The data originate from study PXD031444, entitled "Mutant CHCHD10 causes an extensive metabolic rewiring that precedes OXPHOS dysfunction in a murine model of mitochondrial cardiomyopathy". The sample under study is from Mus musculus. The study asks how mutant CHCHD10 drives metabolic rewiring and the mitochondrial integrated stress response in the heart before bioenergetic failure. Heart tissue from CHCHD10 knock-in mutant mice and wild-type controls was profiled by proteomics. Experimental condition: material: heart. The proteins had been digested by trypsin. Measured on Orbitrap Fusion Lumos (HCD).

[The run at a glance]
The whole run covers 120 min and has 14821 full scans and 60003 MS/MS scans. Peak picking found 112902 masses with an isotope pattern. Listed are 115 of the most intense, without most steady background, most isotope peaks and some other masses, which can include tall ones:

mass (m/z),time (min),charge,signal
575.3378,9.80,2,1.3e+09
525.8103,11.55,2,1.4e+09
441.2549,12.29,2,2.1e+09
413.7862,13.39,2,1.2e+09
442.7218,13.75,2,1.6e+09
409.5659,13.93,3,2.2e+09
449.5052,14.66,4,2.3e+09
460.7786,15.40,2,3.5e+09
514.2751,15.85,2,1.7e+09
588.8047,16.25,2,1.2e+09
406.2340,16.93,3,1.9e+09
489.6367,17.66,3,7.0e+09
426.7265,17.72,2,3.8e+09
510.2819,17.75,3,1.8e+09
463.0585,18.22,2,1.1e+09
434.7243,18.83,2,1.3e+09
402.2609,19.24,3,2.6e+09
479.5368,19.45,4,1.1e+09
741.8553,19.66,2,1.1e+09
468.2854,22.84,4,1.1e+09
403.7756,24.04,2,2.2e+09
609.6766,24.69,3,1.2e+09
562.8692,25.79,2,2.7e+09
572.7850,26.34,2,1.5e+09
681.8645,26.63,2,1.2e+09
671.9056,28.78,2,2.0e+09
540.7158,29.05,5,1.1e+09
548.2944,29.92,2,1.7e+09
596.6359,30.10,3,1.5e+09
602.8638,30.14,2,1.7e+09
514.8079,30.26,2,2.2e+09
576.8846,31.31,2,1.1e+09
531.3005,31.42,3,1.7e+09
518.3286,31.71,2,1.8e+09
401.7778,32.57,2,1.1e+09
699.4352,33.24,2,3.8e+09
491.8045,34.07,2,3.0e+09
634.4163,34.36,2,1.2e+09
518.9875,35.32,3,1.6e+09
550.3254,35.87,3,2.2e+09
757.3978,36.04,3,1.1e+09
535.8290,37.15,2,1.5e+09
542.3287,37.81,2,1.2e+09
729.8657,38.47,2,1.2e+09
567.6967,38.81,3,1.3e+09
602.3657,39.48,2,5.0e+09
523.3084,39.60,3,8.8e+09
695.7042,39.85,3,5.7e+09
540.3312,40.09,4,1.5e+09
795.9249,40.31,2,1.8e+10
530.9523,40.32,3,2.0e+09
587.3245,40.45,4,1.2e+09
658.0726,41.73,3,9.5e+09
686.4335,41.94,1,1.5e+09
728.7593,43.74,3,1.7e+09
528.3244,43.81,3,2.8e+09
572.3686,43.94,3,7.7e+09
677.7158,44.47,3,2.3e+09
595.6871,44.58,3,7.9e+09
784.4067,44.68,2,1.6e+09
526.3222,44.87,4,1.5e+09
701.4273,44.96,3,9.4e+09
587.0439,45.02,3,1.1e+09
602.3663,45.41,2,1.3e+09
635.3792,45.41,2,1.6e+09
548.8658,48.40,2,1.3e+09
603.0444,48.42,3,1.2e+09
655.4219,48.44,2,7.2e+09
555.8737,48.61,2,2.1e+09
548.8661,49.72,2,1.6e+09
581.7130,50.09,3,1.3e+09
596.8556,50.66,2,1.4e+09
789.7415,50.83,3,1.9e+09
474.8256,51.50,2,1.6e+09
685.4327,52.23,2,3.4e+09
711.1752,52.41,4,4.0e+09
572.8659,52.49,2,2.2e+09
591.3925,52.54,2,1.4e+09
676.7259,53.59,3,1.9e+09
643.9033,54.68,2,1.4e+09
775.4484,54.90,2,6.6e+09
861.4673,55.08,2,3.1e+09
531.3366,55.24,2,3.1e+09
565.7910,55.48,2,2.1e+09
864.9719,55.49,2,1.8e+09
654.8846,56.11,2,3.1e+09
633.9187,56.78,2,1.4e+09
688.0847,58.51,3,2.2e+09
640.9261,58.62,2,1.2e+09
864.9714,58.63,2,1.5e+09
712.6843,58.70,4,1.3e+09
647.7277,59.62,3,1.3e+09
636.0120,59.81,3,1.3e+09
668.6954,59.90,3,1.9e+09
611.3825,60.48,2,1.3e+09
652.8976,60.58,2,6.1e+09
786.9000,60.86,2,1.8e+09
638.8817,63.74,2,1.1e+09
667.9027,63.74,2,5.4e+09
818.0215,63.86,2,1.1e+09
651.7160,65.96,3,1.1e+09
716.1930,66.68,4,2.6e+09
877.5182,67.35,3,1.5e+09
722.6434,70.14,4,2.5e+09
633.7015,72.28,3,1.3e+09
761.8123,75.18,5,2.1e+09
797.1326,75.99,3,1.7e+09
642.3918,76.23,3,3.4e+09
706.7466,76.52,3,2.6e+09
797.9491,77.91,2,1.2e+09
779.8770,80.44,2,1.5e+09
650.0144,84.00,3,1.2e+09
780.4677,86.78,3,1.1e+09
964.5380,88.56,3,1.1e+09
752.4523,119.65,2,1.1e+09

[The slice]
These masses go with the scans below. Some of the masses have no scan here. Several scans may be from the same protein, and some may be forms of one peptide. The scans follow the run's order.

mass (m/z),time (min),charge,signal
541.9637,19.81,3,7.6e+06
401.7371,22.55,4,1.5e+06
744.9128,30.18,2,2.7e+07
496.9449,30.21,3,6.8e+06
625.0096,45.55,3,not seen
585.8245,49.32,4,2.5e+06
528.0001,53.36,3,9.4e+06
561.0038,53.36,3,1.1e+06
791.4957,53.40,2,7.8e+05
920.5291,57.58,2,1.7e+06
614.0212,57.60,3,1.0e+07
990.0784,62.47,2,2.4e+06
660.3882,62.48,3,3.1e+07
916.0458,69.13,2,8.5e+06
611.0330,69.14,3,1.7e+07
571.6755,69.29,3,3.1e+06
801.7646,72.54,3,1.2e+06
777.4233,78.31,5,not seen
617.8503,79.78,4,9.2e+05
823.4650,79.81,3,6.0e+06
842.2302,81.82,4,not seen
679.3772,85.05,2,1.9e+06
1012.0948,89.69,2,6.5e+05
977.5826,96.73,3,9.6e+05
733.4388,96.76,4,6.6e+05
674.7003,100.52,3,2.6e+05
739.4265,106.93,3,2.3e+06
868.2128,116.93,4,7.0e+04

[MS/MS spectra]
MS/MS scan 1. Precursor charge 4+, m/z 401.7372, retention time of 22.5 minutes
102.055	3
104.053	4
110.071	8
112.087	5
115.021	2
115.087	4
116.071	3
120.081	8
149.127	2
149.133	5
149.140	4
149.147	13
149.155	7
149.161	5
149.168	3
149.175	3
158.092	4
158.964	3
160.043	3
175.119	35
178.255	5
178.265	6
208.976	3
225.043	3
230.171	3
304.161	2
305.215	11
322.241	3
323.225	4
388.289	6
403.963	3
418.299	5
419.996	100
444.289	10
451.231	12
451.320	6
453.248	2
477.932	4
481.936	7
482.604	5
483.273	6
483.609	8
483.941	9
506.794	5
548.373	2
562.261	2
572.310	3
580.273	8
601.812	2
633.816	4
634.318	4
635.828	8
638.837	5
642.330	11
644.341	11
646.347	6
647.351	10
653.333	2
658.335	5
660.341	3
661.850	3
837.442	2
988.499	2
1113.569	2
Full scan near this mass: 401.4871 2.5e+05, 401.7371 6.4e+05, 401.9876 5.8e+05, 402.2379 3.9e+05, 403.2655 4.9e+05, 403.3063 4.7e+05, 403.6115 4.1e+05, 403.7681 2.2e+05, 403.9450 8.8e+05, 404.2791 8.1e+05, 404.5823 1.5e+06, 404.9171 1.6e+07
Matched peaks: y1+ = 175.119 | y3+ = 451.231 | intact tag = 305.215 | immonium F = 120.081 | y4+ = 580.273 | y5++ = 506.794 | immonium R-NH3 = 112.087 | y1-NH3+ = 158.092 | immonium M = 104.053 | y6++ = 572.310 | immonium E = 102.055 | y4-H2O+ = 562.261 | y2+ = 304.161
Top candidate: (+304.21)-RMK(+304.21)EFER - confident
Protein: NADH dehydrogenase [ubiquinone] 1 beta subcomplex subunit 7 (Ndufb7, Q9CR61)

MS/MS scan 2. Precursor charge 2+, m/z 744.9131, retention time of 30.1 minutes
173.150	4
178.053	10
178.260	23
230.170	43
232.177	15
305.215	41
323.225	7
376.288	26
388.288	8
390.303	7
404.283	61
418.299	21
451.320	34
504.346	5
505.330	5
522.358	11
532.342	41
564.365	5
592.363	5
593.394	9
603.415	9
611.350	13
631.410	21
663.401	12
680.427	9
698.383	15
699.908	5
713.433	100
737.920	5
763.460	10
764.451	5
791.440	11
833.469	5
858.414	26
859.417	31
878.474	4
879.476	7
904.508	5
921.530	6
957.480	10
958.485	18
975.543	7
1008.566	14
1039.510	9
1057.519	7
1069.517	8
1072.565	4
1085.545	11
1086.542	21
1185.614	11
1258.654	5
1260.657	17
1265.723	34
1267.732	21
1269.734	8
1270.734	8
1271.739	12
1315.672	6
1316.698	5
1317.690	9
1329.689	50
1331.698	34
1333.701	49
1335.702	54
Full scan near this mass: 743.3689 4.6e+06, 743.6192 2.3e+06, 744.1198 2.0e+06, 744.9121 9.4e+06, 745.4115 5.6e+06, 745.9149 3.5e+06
Matched peaks: b1+ = 404.283 | intact tag = 305.215 | b2+ = 532.342 | y1+ = 451.320 | a1+ = 376.288 | y4+ = 858.414 | b3+ = 631.410 | y3+ = 698.383 | y2+ = 611.350 | b4+ = 791.440 | y6+ = 1085.545 | y5+ = 957.480 | a3+ = 603.415 | a2+ = 504.346 | b5+ = 878.474
Top candidate: (+304.21)-VQVC(+57.02)SC(+57.02)K(+304.21) - confident
Protein: Cadherin-13 (Cdh13, Q9WTR5)

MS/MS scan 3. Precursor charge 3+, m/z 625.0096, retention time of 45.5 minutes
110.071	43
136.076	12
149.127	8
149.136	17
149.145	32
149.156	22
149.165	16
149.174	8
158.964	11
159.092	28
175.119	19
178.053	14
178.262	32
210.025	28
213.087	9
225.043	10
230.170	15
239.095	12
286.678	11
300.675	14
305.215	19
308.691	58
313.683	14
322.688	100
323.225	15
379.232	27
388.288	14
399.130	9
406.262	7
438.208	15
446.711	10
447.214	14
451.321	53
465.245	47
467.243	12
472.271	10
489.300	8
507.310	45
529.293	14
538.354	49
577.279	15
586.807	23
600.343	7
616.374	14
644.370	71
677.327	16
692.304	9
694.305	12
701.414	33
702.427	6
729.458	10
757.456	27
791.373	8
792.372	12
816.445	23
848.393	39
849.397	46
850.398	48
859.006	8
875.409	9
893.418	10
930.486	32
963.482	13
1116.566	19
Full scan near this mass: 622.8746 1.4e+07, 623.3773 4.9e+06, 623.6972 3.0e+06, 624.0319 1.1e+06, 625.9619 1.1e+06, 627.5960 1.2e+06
Matched peaks: b3++ = 322.688 | b3+ = 644.370 | y1+ = 451.321 | y2+ = 538.354 | b2+ = 507.310 | immonium H = 110.071 | y3+ = 701.414 | y5+ = 930.486 | immonium W = 159.092 | b4++ = 379.232 | b4+ = 757.456 | y4+ = 816.445 | b7++ = 586.807 | y6+ = 1116.566 | intact tag = 305.215 | b3-H2O++ = 313.683 | a3+ = 616.374 | b6++ = 529.293 | immonium Y = 136.076 | b5++ = 472.271 | a4+ = 729.458 | b2-H2O+ = 489.300 | b1+ = 406.262
Top candidate: (+304.21)-TTHLWNDYSK(+304.21) - confident
Protein: Mitochondrial ubiquitin ligase activator of NFKB 1 (Mul1, Q8VCM5)

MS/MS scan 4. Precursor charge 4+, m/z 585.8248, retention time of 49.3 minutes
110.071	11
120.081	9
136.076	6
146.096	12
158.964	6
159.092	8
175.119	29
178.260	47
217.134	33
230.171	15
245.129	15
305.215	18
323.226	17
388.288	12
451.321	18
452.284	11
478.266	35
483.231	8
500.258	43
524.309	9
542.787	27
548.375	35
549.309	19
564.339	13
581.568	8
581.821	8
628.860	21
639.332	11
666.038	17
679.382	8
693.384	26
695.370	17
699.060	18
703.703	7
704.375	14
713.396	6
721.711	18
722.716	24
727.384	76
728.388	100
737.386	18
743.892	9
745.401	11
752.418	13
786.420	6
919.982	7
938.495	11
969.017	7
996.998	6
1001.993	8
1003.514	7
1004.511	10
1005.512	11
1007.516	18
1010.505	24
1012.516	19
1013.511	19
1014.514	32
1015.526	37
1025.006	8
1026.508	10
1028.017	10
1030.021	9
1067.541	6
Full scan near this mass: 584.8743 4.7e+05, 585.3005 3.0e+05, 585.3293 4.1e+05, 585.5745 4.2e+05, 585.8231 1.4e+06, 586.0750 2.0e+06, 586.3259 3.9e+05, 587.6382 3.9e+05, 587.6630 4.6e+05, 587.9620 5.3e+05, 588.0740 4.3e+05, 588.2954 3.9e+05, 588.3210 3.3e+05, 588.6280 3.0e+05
Matched peaks: y4+ = 500.258 | y7++ = 478.266 | y1+ = 175.119 | y8++ = 542.787 | b6++ = 693.384 | b5++ = 628.860 | y10+++ = 549.309 | intact tag = 305.215 | b3+ = 695.370 | b4++ = 564.339 | y6-NH3+ = 752.418 | y7-NH3+ = 938.495 | y5-NH3+ = 639.332 | b1+ = 452.284 | immonium F = 120.081 | p-NH3++++ isotope = 581.821 | y4-NH3+ = 483.231 | immonium W = 159.092 | p-NH3++++ = 581.568 | b7++ = 786.420 | y8-NH3+ = 1067.541
Top candidate: (+304.21)-FQDK(+304.21)EEWIRPNNR - confident
Protein: Distal membrane-arm assembly complex protein 2 (Dmac2, Q9D7K5)

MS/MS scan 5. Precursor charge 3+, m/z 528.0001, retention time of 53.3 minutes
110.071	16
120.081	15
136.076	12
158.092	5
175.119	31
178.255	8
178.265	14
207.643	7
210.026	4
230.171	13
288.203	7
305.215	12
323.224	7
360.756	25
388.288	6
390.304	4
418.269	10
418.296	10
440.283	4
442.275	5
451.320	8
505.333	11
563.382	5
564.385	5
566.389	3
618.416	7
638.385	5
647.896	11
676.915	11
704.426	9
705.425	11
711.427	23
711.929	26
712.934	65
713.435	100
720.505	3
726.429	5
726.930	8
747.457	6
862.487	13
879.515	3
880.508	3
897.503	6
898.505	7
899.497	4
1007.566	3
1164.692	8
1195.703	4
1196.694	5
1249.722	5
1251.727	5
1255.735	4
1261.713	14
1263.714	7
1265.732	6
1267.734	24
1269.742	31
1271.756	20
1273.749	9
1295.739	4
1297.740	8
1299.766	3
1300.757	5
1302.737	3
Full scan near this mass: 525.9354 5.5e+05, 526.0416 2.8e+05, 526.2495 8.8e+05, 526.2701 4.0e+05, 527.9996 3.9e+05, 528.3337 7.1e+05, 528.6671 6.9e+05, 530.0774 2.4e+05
Matched peaks: y1+ = 175.119 | y3++ = 360.756 | b5+ = 862.487 | intact tag = 305.215 | b2+ = 505.333 | b6++ = 647.896 | b1+ = 418.296 | y4++ = 418.269 | y7+ = 1164.692 | b3+ = 618.416 | y2+ = 288.203 | b4+ = 747.457 | y1-NH3+ = 158.092 | a1+ = 390.304 | y3+ = 720.505
Top candidate: (+304.21)-LSIEDK(+304.21)IR - confident
Protein: C-1-tetrahydrofolate synthase, cytoplasmic (Mthfd1, Q922D8)

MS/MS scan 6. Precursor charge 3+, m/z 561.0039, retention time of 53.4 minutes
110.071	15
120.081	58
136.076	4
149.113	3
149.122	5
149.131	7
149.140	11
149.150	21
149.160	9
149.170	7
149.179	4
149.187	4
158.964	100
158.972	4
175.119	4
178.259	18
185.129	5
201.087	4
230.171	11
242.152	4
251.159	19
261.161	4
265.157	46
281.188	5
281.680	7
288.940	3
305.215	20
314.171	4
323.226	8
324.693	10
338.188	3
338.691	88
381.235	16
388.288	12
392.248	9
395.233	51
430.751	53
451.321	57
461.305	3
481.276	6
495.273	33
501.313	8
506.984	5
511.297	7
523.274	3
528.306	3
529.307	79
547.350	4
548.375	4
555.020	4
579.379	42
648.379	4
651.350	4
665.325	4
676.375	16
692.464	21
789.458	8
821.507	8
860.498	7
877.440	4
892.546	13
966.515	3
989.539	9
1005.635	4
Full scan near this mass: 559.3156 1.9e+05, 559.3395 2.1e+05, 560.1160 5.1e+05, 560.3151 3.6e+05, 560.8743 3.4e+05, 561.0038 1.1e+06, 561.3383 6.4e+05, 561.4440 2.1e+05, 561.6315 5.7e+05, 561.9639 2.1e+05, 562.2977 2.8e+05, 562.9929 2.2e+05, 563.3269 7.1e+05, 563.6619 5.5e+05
Matched peaks: b3++ = 338.691 | b2+ = 529.307 | immonium F = 120.081 | y1+ = 451.321 | b5++ = 430.751 | b4++ = 395.233 | b2++ = 265.157 | y2+ = 579.379 | b6++ = 495.273 | y3+ = 692.464 | intact tag = 305.215 | b3+ = 676.375 | immonium H = 110.071 | y5+ = 892.546 | b1+ = 392.248 | b6+ = 989.539 | y4+ = 821.507 | b4+ = 789.458 | a2+ = 501.313 | b5+ = 860.498 | b2-H2O+ = 511.297 | y2-NH3++ = 281.680 | internal-LA = 185.129 | internal-FL = 261.161 | a3+ = 648.379 | y6+ = 1005.635 | internal-AE = 201.087 | internal-IQ = 242.152 | internal-LAE = 314.171
Top candidate: (+304.21)-SHFLAEIQK(+304.21) - confident
Protein: Distal membrane-arm assembly complex protein 2 (Dmac2, Q9D7K5)

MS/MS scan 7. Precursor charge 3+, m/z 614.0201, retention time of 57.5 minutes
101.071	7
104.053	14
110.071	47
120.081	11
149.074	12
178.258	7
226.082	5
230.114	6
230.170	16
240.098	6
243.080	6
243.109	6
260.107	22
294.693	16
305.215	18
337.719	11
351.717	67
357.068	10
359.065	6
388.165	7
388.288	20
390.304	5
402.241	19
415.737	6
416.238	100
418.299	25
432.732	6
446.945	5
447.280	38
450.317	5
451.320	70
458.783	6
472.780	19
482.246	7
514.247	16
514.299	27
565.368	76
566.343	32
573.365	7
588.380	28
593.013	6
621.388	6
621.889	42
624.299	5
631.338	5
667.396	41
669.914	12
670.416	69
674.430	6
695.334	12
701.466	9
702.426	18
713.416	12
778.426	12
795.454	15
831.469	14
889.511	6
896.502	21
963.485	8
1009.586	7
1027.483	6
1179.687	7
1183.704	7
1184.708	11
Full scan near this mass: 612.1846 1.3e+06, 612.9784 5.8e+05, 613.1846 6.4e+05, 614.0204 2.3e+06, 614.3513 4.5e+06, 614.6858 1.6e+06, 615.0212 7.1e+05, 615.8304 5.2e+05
Matched peaks: b4++ = 416.238 | b2+ = 565.368 | y1+ = 451.320 | b3++ = 351.717 | immonium H = 110.071 | y3+ = 667.396 | y2+ = 566.343 | b6-H2O++ = 514.299 | b1+ = 418.299 | y5+ = 896.502 | b5++ = 472.780 | b3+ = 702.426 | intact tag = 305.215 | y4+ = 795.454 | b4+ = 831.469 | y4-NH3+ = 778.426 | immonium F = 120.081 | y6+ = 1009.586 | immonium Q = 101.071 | internal-TQ = 230.114 | a3+ = 674.430 | a1+ = 390.304
Top candidate: (+304.21)-IFHELTQTDK(+304.21) - confident
Protein: C-1-tetrahydrofolate synthase, cytoplasmic (Mthfd1, Q922D8)

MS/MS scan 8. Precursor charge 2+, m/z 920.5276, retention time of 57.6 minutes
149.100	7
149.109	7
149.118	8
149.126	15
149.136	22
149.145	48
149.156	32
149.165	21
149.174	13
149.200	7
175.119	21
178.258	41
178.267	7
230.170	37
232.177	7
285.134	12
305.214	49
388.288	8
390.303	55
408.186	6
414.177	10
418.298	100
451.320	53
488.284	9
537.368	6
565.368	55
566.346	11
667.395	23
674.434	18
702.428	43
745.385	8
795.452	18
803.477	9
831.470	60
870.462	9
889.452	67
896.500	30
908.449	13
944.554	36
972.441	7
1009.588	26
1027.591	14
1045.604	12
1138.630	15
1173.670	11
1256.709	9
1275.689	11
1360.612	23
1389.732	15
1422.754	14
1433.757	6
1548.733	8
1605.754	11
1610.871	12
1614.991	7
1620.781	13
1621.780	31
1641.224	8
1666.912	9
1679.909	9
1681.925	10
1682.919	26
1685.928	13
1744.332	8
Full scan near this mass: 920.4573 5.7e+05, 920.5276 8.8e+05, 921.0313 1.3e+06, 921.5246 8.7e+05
Same neutral mass as scan 7, at another charge and at about the same time. Shared peaks include scan 7's b3+, b4+, y1+, y2+, y3+, y4+, y5+ and y6+.
Matched peaks: b1+ = 418.298 | b4+ = 831.470 | b2+ = 565.368 | a1+ = 390.303 | y1+ = 451.320 | intact tag = 305.214 | b3+ = 702.428 | b5+ = 944.554 | y5+ = 896.500 | y6+ = 1009.588 | y3+ = 667.395 | a3+ = 674.434 | y4+ = 795.452 | y7+ = 1138.630 | b9+ = 1389.732 | y9+ = 1422.754 | b6-H2O+ = 1027.591 | internal-FH = 285.134 | b6+ = 1045.604 | y8+ = 1275.689 | b7+ = 1173.670 | y2+ = 566.346 | internal-FHE = 414.177 | a4+ = 803.477 | b8-H2O+ = 1256.709 | a2+ = 537.368
Top candidate: (+304.21)-IFHELTQTDK(+304.21) - confident
Protein: C-1-tetrahydrofolate synthase, cytoplasmic (Mthfd1, Q922D8)

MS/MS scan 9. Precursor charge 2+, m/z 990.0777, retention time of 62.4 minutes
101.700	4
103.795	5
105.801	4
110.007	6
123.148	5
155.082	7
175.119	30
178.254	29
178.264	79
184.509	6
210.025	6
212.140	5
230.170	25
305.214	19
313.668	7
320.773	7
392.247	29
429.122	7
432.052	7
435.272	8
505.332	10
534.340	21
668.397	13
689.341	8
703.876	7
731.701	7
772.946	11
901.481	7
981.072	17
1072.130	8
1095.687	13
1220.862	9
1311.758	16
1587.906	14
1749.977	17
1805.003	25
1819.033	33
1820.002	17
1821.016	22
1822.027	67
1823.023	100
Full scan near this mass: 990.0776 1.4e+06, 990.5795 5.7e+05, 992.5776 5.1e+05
Matched peaks: y1+ = 175.119 | b1+ = 392.247 | y4+ = 534.340 | intact tag = 305.214 | p-H2O++ = 981.072 | y8+ = 1311.758 | y10+ = 1587.906 | b3+ = 668.397 | y6+ = 1095.687 | b8++ = 772.946 | b2+ = 505.332 | y3+ = 435.272
Top candidate: (+304.21)-SLYSEK(+304.21)EVFIR - confident
Protein: Heat shock protein 75 kDa, mitochondrial (Trap1, Q9CQN1)

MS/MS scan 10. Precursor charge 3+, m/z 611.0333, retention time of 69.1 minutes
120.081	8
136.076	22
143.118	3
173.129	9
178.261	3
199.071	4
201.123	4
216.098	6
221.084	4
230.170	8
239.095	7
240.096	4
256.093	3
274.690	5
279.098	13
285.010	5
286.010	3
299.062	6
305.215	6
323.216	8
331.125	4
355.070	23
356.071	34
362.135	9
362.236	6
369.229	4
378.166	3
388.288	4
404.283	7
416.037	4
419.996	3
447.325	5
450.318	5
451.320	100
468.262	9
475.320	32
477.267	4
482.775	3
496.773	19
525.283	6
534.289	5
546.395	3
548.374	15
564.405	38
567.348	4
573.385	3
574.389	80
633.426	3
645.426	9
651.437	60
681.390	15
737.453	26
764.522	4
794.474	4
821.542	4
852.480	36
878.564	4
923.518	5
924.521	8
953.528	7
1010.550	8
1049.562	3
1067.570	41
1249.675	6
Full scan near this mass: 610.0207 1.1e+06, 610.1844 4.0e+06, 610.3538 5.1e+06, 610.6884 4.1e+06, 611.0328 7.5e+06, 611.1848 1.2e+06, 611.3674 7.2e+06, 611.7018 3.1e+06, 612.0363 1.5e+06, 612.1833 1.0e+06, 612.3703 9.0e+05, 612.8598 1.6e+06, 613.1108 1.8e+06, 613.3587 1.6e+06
Matched peaks: y1+ = 451.320 | b3+ = 574.389 | y3+ = 651.437 | b8+ = 1067.570 | y2+ = 564.405 | b5+ = 852.480 | b2+ = 475.320 | b4+ = 737.453 | immonium Y = 136.076 | internal-YD = 279.098 | internal-LS-CO = 173.129 | b7+ = 1010.550 | b6+ = 953.528 | intact tag = 305.215 | internal-TGG = 216.098 | b1+ = 362.236 | b10-H2O+ = 1249.675 | a2+ = 447.325 | y6+ = 878.564 | internal-DTGG = 331.125 | y5+ = 821.542 | y4+ = 764.522 | internal-LS = 201.123 | b8-H2O+ = 1049.562 | y3-H2O+ = 633.426 | internal-VYD = 378.166 | a3+ = 546.395
Top candidate: (+304.21)-GIVYDTGGLSIK(+304.21) - confident
Protein: Probable aminopeptidase NPEPL1 (Npepl1, Q6NSR8)

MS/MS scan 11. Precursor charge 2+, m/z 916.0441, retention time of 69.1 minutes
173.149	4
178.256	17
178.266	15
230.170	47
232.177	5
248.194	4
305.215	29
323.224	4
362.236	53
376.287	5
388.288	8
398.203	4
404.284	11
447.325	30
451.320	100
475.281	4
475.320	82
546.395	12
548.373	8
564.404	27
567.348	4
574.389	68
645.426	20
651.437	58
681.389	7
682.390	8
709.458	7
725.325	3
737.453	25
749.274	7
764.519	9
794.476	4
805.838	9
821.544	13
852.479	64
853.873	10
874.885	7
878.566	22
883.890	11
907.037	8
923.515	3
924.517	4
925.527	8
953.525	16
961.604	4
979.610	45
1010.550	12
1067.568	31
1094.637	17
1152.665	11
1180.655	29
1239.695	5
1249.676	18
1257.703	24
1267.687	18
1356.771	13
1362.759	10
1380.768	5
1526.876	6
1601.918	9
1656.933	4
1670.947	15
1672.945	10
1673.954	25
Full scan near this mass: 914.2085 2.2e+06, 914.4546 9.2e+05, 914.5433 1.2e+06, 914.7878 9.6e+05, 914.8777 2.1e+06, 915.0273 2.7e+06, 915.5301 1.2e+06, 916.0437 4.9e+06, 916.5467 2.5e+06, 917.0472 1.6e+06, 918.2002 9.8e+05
Same neutral mass as scan 10, at another charge and at about the same time. The peaks in common include scan 10's b7+, b8+, y1+, y2+, y3+, y4+, y5+ and y6+.
Matched peaks: y1+ = 451.320 | b2+ = 475.320 | b3+ = 574.389 | b5+ = 852.479 | y3+ = 651.437 | b1+ = 362.236 | y7+ = 979.610 | b8+ = 1067.568 | a2+ = 447.325 | intact tag = 305.215 | b9+ = 1180.655 | y2+ = 564.404 | b4+ = 737.453 | y9+ = 1257.703 | y6+ = 878.566 | b10+ = 1267.687 | b10-H2O+ = 1249.676 | y8+ = 1094.637 | b6+ = 953.525 | y5+ = 821.544 | y10+ = 1356.771 | b7+ = 1010.550 | a3+ = 546.395 | a9+ = 1152.665 | b11-H2O+ = 1362.759 | y4+ = 764.519 | p-H2O++ = 907.037 | a6+ = 925.527 | a4+ = 709.458 | b11+ = 1380.768 | y9-H2O+ = 1239.695 | y7-H2O+ = 961.604
Top candidate: (+304.21)-GIVYDTGGLSIK(+304.21) - confident
Protein: Probable aminopeptidase NPEPL1 (Npepl1, Q6NSR8)
Apparently also in the isolation window: (+304.21)-VYNIEFNPPK(+304.21), 2+, precursor 915.03. Ions: y2+ = 548.373 | b2+ = 567.348 | y3+ = 645.426 | b3+ = 681.389 | b4+ = 794.476 | b5+ = 923.515

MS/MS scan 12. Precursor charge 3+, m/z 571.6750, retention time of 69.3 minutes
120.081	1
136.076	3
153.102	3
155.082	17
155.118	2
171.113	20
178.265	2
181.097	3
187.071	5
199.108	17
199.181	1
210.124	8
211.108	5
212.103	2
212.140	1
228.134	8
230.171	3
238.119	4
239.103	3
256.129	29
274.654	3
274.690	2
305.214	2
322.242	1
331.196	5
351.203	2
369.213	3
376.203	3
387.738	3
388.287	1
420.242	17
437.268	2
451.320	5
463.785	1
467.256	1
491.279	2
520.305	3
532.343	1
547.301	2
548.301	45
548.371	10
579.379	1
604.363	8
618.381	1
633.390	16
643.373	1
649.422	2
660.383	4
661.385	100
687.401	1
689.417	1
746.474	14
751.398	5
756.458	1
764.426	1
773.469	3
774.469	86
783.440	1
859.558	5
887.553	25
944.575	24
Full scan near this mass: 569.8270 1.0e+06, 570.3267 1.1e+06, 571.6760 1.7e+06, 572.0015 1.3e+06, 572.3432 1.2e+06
Matched peaks: b1+ = 420.242 | y2+ = 548.371 | b3+ = 604.363 | b4+ = 751.398 | y1+ = 451.320 | y2++ = 274.690 | b2+ = 491.279 | intact tag = 305.214 | y3+ = 649.422 | b4-CH4SO+ = 687.401
Top candidate: (+304.21)-DALM(+15.99)ISLTPK(+304.21) - probable
Protein: Ig gamma-3 chain C region (P03987)

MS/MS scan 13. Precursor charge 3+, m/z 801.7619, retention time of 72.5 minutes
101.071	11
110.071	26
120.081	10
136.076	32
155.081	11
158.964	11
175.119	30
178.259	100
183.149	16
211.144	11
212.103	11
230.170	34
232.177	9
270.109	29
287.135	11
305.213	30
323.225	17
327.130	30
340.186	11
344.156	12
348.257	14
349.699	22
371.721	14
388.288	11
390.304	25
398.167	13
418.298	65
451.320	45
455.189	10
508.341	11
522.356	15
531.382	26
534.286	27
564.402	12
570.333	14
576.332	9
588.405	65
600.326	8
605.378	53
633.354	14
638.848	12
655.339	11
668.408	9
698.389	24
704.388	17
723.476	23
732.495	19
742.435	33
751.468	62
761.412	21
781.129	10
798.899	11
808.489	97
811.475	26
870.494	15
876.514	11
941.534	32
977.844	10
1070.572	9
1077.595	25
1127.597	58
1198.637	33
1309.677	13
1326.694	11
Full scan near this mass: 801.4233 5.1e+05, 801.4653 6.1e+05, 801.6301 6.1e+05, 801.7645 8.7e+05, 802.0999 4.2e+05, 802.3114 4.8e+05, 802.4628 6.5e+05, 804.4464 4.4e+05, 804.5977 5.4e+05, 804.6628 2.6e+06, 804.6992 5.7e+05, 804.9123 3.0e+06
Matched peaks: b5+ = 808.489 | b1+ = 418.298 | b3+ = 588.405 | b4+ = 751.468 | y10+ = 1127.597 | y5+ = 605.378 | y6+ = 742.435 | y11+ = 1198.637 | immonium Y = 136.076 | y8+ = 941.534 | y1+ = 175.119 | internal-GPGD = 327.130 | intact tag = 305.213 | internal-PGD = 270.109 | b2+ = 531.382 | immonium H = 110.071 | a1+ = 390.304 | b8+ = 1077.595 | a4+ = 723.476 | y7+ = 870.494 | y6++ = 371.721 | y12-NH3+ = 1309.677 | internal-PGDQ = 398.167 | y12+ = 1326.694 | internal-GPG = 212.103 | immonium Q = 101.071 | y12-NH3++ = 655.339 | internal-GP = 155.081 | immonium F = 120.081 | y9+ = 1070.572
Top candidate: (+304.21)-LLGYGPGDQAGEAQHGFLLR - confident
Protein: UMP-CMP kinase 2, mitochondrial (Cmpk2, Q3U5Q7)

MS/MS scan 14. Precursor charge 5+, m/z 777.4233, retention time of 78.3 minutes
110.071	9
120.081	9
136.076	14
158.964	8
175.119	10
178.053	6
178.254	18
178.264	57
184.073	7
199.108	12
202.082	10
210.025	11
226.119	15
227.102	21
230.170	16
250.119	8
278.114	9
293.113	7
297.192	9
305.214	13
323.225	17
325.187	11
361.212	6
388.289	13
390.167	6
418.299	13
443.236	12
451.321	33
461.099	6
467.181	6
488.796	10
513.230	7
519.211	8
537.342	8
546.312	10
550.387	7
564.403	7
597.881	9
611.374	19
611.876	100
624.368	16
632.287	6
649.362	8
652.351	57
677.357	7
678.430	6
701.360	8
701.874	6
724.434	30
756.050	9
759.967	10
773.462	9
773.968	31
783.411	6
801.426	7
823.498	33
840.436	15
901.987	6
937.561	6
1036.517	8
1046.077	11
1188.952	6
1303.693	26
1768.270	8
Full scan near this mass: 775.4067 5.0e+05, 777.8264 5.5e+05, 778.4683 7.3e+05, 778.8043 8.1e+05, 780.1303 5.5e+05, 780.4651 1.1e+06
Matched peaks: b5++ = 611.876 | y9++ = 652.351 | b10++ = 823.498 | b9++ = 773.968 | b8++ = 724.434 | y9+ = 1303.693 | internal-PGA = 226.119 | y12++ = 840.436 | immonium Y = 136.076 | intact tag = 305.214 | y4+ = 443.236 | internal-PGAV = 325.187 | b14++ = 1046.077 | y7++ = 546.312 | y1+ = 175.119 | y6++ = 488.796 | internal-NY = 278.114 | internal-NY-CO = 250.119 | internal-PGAVVI = 537.342 | a3+ = 649.362 | b3+ = 677.357 | y11++ = 783.411 | b12++ = 937.561
Top candidate: (+304.21)-GEWIK(+304.21)PGAVVIDC(+57.02)GINYVPDDTK(+304.21)PNGR - probable
Protein: C-1-tetrahydrofolate synthase, cytoplasmic (Mthfd1, Q922D8)

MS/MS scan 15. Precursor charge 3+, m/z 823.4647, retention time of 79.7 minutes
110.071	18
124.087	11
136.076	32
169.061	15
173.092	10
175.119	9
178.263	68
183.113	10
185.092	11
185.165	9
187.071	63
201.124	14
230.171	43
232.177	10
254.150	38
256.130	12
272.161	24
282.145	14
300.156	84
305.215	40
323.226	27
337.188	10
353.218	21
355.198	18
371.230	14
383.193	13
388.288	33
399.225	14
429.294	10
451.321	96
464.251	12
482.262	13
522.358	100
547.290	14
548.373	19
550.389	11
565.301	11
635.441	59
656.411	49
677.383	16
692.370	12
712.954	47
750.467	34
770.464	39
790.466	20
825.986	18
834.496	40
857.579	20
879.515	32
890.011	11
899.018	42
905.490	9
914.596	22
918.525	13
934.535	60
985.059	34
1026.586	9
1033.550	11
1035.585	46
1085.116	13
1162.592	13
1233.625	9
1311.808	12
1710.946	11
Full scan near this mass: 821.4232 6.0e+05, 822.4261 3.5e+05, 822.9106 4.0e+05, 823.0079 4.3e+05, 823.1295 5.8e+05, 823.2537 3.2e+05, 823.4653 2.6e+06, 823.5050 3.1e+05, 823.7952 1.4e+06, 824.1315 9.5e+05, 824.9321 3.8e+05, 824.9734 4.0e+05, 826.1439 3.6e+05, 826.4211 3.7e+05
Matched peaks: y2+ = 522.358 | y1+ = 451.321 | b3+ = 300.156 | b2+ = 187.071 | y11++ = 934.535 | y3+ = 635.441 | y6++ = 656.411 | y7++ = 712.954 | y13++ = 1035.585 | y10++ = 899.018 | intact tag = 305.215 | y9++ = 834.496 | y8++ = 770.464 | y4+ = 750.467 | y12++ = 985.059 | y5+ = 879.515 | a3+ = 272.161 | internal-DIK(+304.21)E = 790.466 | y9-NH3++ = 825.986 | internal-K(+304.21)ED = 677.383 | b2-H2O+ = 169.061 | b4+ = 399.225 | internal-VT = 201.124 | b3-H2O+ = 282.145 | a4+ = 371.230 | b5-H2O+ = 482.262 | y14++ = 1085.116 | y6+ = 1311.808 | y10-H2O++ = 890.011 | internal-TA = 173.092 | internal-VT-H2O = 183.113 | y13-H2O++ = 1026.586
Top candidate: EGIVTTAEQDIK(+304.21)EDIAK(+304.21) - confident
Protein: Heat shock protein 75 kDa, mitochondrial (Trap1, Q9CQN1)

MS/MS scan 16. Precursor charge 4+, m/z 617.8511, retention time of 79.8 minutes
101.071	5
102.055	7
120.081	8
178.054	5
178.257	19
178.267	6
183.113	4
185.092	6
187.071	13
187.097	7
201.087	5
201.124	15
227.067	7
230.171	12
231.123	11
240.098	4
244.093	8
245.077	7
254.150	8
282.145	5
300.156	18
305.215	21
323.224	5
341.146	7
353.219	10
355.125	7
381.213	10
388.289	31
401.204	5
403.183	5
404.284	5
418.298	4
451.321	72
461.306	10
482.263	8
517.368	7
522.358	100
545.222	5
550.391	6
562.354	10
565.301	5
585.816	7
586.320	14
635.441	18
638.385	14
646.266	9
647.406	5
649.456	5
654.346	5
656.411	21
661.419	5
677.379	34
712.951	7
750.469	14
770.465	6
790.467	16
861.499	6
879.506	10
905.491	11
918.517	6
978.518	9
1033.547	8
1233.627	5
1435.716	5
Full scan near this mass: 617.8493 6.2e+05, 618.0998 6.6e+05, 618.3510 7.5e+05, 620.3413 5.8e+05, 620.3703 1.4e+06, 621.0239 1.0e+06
The same neutral mass as scan 15, at another charge and at about the same time. Shared peaks include scan 15's y1+, y2+, y3+, y4+, y5+, y6++, y7++ and y8++.
Matched peaks: y2+ = 522.358 | y1+ = 451.321 | internal-K(+304.21)ED = 677.379 | intact tag = 305.215 | y6++ = 656.411 | y3+ = 635.441 | b3+ = 300.156 | internal-DIK(+304.21)E = 790.467 | internal-VT = 201.124 | y4+ = 750.469 | b2+ = 187.071 | internal-K(+304.21)E = 562.354 | b4-H2O+ = 381.213 | y5+ = 879.506 | internal-QD = 244.093 | b5-H2O+ = 482.263 | y7++ = 712.951 | internal-ED = 245.077 | a1+ = 102.055 | internal-ED-H2O = 227.067 | y8++ = 770.465 | y5-H2O+ = 861.499 | internal-DIK(+304.21) = 661.419 | y6-H2O++ = 647.406 | internal-TTAE = 403.183 | internal-AE = 201.087 | b7-H2O+ = 654.346 | immonium Q = 101.071 | b3-H2O+ = 282.145 | internal-VT-H2O = 183.113
Top candidate: EGIVTTAEQDIK(+304.21)EDIAK(+304.21) - confident
Protein: Heat shock protein 75 kDa, mitochondrial (Trap1, Q9CQN1)

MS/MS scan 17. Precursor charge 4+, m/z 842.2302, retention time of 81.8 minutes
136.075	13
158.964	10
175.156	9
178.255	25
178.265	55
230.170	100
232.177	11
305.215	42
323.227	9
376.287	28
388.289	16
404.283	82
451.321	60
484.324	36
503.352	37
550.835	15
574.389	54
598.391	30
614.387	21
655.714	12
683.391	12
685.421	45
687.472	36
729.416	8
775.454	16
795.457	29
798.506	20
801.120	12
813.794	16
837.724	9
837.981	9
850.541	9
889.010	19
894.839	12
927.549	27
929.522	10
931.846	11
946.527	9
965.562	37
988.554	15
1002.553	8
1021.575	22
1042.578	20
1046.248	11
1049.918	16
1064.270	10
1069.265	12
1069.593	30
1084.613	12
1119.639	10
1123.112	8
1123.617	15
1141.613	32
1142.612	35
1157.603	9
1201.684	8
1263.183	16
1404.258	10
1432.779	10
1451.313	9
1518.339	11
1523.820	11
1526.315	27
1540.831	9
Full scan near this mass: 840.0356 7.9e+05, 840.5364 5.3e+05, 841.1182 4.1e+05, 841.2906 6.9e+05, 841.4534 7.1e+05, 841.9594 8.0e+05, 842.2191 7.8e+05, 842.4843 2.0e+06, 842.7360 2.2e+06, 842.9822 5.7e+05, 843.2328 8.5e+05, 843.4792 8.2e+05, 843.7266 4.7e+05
Matched peaks: b1+ = 404.283 | y1+ = 451.321 | b3+ = 574.389 | y3+ = 685.421 | intact tag = 305.215 | b6+ = 965.562 | b2+ = 503.352 | b4+ = 687.472 | y2+ = 598.391 | y8++ = 795.457 | a1+ = 376.287 | y5+ = 927.549 | y6+ = 1042.578 | y4+ = 798.506 | b10++ = 889.010 | b12+++ = 775.454 | b13+++ = 813.794 | immonium Y = 136.075 | y12+++ = 801.120 | y11++ = 1119.639 | b5+ = 850.541 | y7+ = 1157.603 | p-NH3++++ = 837.981 | p-H2O++++ = 837.724
Top candidate: (+304.21)-VVAIYDYTK(+304.21)DK(+304.21)DDELSFK(+304.21) - confident
Protein: Abl interactor 1 (Abi1, Q8CBW3)

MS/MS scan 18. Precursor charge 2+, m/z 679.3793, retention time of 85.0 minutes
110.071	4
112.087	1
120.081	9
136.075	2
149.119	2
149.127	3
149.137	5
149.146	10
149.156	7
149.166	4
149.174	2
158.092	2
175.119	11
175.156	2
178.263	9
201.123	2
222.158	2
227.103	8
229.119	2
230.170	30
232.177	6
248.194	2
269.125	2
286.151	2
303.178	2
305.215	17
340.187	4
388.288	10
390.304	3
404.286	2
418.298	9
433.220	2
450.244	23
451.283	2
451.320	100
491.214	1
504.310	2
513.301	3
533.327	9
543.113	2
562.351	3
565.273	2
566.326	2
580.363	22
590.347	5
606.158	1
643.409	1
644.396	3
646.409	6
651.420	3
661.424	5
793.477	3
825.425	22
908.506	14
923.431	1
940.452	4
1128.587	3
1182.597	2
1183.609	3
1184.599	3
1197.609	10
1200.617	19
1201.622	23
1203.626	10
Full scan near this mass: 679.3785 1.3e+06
Matched peaks: y3+ = 450.244 | y6+ = 825.425 | intact tag = 305.215 | b5+ = 908.506 | y1+ = 175.119 | immonium F = 120.081 | b1+ = 418.298 | b2+ = 533.327 | b3+ = 646.409 | y7+ = 940.452 | a1+ = 390.304 | b4+ = 793.477 | y2+ = 303.178 | y4+ = 565.273 | y2-NH3+ = 286.151 | y3-NH3+ = 433.220 | y1-NH3+ = 158.092 | immonium R-NH3 = 112.087 | y7-NH3+ = 923.431 | internal-DLFD = 491.214
Top candidate: (+304.21)-IDLFDFQR - confident
Protein: F-box/LRR-repeat protein 20 (Fbxl20, Q9CZV8)

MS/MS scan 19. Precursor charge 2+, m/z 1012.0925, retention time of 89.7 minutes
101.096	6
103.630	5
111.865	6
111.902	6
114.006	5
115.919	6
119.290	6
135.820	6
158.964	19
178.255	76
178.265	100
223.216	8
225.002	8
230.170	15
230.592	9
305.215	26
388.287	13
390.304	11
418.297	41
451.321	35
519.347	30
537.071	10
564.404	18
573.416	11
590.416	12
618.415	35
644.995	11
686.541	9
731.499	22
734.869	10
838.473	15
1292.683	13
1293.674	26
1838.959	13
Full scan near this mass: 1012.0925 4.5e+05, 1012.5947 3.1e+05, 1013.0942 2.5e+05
Matched peaks: b1+ = 418.297 | b3+ = 618.415 | y1+ = 451.321 | b2+ = 519.347 | intact tag = 305.215 | b4+ = 731.499 | y2+ = 564.404 | y4+ = 838.473 | y8+ = 1292.683 | a3+ = 590.416 | a1+ = 390.304
Top candidate: (+304.21)-LTVLPDELC(+57.02)NLK(+304.21) - confident
Protein: Leucine-rich repeat-containing protein 57 (Lrrc57, Q9D1G5)

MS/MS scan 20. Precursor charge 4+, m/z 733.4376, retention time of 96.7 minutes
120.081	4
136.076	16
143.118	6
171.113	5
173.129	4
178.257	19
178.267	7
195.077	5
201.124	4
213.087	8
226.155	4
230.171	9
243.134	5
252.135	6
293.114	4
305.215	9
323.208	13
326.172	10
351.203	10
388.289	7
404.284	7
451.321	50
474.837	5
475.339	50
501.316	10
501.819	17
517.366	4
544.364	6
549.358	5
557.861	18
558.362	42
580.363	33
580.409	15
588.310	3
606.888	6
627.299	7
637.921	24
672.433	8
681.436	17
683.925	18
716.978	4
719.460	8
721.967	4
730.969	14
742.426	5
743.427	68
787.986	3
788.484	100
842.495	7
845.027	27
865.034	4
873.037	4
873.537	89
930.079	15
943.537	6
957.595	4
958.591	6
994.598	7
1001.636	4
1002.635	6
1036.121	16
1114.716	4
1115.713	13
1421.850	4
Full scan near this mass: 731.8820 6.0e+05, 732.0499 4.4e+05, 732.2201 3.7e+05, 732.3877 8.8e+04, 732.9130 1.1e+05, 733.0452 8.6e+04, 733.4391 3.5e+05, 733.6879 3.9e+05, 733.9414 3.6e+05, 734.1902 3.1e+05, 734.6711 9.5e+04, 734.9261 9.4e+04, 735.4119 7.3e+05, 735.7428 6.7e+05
Matched peaks: b9++ = 788.484 | b11++ = 873.537 | y3+ = 743.427 | b3++ = 475.339 | y1+ = 451.321 | y2+ = 580.363 | b10++ = 845.027 | b6++ = 637.921 | b7++ = 681.436 | immonium Y = 136.076 | b14-H2O++ = 1036.121 | b5++ = 580.409 | b12++ = 930.079 | b8++ = 730.969 | internal-PLD = 326.172 | intact tag = 305.215 | b7-H2O++ = 672.433 | internal-PLDSVD = 627.299 | b1+ = 404.284 | y4+ = 842.495 | b13++ = 994.598 | y5+ = 943.537 | internal-LG-CO = 143.118 | internal-LG = 171.113 | internal-LE = 243.134 | b8-H2O++ = 721.967 | internal-YE = 293.114 | internal-TV = 201.124 | b2+ = 517.366 | internal-TV-CO = 173.129
Top candidate: (+304.21)-VLK(+304.21)PLDSVDLGLETVYEK(+304.21) - confident
Protein: Mitochondrial ubiquitin ligase activator of NFKB 1 (Mul1, Q8VCM5)

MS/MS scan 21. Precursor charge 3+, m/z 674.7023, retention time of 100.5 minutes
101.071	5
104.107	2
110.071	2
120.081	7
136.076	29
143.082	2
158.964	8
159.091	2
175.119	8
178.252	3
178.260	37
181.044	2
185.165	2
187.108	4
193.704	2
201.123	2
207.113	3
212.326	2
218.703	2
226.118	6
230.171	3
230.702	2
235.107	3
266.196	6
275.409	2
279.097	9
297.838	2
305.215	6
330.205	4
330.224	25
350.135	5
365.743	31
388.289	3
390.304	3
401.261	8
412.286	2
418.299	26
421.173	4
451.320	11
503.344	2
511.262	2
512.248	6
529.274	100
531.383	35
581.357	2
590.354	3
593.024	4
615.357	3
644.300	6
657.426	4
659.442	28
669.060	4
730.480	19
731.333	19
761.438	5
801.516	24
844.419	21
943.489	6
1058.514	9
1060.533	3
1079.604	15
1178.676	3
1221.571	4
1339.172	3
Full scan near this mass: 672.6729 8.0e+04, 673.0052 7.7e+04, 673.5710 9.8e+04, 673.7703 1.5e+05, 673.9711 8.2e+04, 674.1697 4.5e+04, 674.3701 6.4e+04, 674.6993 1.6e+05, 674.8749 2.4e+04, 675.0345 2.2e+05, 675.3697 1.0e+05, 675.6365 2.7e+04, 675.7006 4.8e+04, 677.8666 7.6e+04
Matched peaks: y4+ = 529.274 | b2+ = 531.383 | immonium Y = 136.076 | b3+ = 659.442 | b1+ = 418.299 | b5+ = 801.516 | y7+ = 844.419 | b4+ = 730.480 | y6+ = 731.333 | b7+ = 1079.604 | y9+ = 1058.514 | internal-YD = 279.097 | y1+ = 175.119 | intact tag = 305.215 | internal-PQ = 226.118 | y4-NH3+ = 512.248 | y8+ = 943.489 | y5+ = 644.300 | internal-AYD = 350.135 | immonium Q = 101.071 | y10+ = 1221.571 | internal-AAYD = 421.173 | a1+ = 390.304 | internal-AY = 235.107 | internal-AY-CO = 207.113 | b8+ = 1178.676 | internal-LS = 201.123 | y4-H2O+ = 511.262 | internal-AA = 143.082
Top candidate: (+304.21)-LIQAAYDVLSDPQER - confident
Protein: DnaJ homolog subfamily C member 21 (Dnajc21, E9Q8D0)

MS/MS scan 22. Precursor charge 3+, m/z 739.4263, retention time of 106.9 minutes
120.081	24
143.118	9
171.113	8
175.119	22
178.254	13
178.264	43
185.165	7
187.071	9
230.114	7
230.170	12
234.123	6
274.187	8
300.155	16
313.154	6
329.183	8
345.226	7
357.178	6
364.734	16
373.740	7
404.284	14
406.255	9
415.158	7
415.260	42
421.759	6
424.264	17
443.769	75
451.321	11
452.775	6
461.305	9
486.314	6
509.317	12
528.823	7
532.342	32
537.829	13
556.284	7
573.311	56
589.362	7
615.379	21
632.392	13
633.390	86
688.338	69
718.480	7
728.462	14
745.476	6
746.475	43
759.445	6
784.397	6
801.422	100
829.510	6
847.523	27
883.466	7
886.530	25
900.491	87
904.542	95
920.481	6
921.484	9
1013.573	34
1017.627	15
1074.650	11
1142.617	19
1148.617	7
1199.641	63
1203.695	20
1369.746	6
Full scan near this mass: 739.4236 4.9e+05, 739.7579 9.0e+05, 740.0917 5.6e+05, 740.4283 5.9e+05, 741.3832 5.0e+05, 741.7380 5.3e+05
Matched peaks: y7+ = 801.422 | b7+ = 904.542 | y8+ = 900.491 | b4+ = 633.390 | y6+ = 688.338 | y11+ = 1199.641 | y5+ = 573.311 | b5+ = 746.475 | y9+ = 1013.573 | b3+ = 532.342 | b6+ = 847.523 | b7-H2O+ = 886.530 | y1+ = 175.119 | b4-H2O+ = 615.379 | b10+ = 1203.695 | y10+ = 1142.617 | internal-IGE = 300.155 | b8+ = 1017.627 | b5-H2O+ = 728.462 | b1+ = 404.284 | b9+ = 1074.650 | internal-GI-CO = 143.118 | internal-GE = 187.071 | b2+ = 461.305 | internal-TGIG = 329.183 | y2+ = 274.187 | internal-GI = 171.113 | y8-NH3+ = 883.466 | a5+ = 718.480 | internal-GAT = 230.114 | y3+ = 345.226 | y5-NH3+ = 556.284 | internal-DNNA = 415.158 | internal-GIGE = 357.178 | y13+ = 1369.746 | y7-NH3+ = 784.397 | b6-H2O+ = 829.510
Top candidate: (+304.21)-VGATLTGIGELVLDNNAVR - confident
Protein: Mitochondrial ubiquitin ligase activator of NFKB 1 (Mul1, Q8VCM5)

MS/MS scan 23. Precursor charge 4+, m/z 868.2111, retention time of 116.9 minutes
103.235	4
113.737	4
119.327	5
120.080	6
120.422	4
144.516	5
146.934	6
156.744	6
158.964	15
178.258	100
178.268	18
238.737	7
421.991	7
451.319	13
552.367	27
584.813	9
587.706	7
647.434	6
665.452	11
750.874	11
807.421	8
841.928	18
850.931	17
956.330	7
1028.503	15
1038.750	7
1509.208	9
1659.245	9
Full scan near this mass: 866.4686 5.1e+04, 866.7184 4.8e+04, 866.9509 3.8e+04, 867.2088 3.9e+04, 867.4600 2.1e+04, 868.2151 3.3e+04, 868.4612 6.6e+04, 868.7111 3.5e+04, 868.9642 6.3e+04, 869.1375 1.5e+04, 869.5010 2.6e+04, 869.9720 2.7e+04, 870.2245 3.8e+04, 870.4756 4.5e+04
Matched peaks: y2+ = 552.367 | b13-H2O++ = 841.928 | b13++ = 850.931 | b16++ = 1028.503 | y1+ = 451.319 | y3+ = 665.452 | b11++ = 750.874 | b12++ = 807.421 | immonium F = 120.080
Top candidate: (+304.21)-THPSQSQPFADLSPEELTAVMSFLTK(+304.21) - probable
Protein: Amine oxidase [copper-containing] 3 (Aoc3, O70423)

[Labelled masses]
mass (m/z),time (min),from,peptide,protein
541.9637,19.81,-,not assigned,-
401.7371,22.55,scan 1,(+304.21)-RMK(+304.21)EFER,Ndufb7
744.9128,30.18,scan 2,(+304.21)-VQVC(+57.02)SC(+57.02)K(+304.21),Cdh13
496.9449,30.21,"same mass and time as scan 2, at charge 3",(+304.21)-VQVC(+57.02)SC(+57.02)K(+304.21),Cdh13
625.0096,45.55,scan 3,(+304.21)-TTHLWNDYSK(+304.21),Mul1
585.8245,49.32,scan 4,(+304.21)-FQDK(+304.21)EEWIRPNNR,Dmac2
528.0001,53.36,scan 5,(+304.21)-LSIEDK(+304.21)IR,Mthfd1
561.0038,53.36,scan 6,(+304.21)-SHFLAEIQK(+304.21),Dmac2
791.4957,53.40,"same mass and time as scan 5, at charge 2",(+304.21)-LSIEDK(+304.21)IR,Mthfd1
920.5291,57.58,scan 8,(+304.21)-IFHELTQTDK(+304.21),Mthfd1
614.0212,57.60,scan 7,(+304.21)-IFHELTQTDK(+304.21),Mthfd1
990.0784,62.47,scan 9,(+304.21)-SLYSEK(+304.21)EVFIR,Trap1
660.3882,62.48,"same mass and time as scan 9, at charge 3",(+304.21)-SLYSEK(+304.21)EVFIR,Trap1
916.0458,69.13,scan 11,(+304.21)-GIVYDTGGLSIK(+304.21),Npepl1
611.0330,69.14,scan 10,(+304.21)-GIVYDTGGLSIK(+304.21),Npepl1
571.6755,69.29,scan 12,(+304.21)-DALM(+15.99)ISLTPK(+304.21),Ig gamma-3 chain C region (P03987)
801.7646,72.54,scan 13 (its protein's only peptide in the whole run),(+304.21)-LLGYGPGDQAGEAQHGFLLR,Cmpk2 (rests on one peptide)
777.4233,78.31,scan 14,(+304.21)-GEWIK(+304.21)PGAVVIDC(+57.02)GINYVPDDTK(+304.21)PNGR,Mthfd1
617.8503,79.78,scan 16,EGIVTTAEQDIK(+304.21)EDIAK(+304.21),Trap1
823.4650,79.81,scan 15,EGIVTTAEQDIK(+304.21)EDIAK(+304.21),Trap1
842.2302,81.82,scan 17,(+304.21)-VVAIYDYTK(+304.21)DK(+304.21)DDELSFK(+304.21),Abi1
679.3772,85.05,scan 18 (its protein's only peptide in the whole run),(+304.21)-IDLFDFQR,Fbxl20 (rests on one peptide)
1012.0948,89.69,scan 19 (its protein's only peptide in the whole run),(+304.21)-LTVLPDELC(+57.02)NLK(+304.21),Lrrc57 (rests on one peptide)
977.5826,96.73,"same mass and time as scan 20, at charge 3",(+304.21)-VLK(+304.21)PLDSVDLGLETVYEK(+304.21),Mul1
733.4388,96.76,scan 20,(+304.21)-VLK(+304.21)PLDSVDLGLETVYEK(+304.21),Mul1
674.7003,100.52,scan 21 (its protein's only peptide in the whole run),(+304.21)-LIQAAYDVLSDPQER,Dnajc21 (rests on one peptide)
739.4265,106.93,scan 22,(+304.21)-VGATLTGIGELVLDNNAVR,Mul1
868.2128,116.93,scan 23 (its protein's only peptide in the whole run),(+304.21)-THPSQSQPFADLSPEELTAVMSFLTK(+304.21),Aoc3 (rests on one peptide)

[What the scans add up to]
- Scans 3, 20 and 22: 3 peptides of Mitochondrial ubiquitin ligase activator of NFKB 1 (Mul1, Q8VCM5). These scans cover residues 106-115, 141-158 and 191-209 of its 352 residues.
- Scans 4 and 6: 2 peptides of Distal membrane-arm assembly complex protein 2 (Dmac2, Q9D7K5). These scans cover residues 100-121 of its 258 residues.
- Scans 5, 7, 8 and 14: 3 peptides of C-1-tetrahydrofolate synthase, cytoplasmic (Mthfd1, Q922D8). These scans cover residues 224-250, 464-473 and 820-827 of its 935 residues.
- Scans 9, 15 and 16: 2 peptides of Heat shock protein 75 kDa, mitochondrial (Trap1, Q9CQN1). These scans cover residues 106-116 and 452-468 of its 706 residues.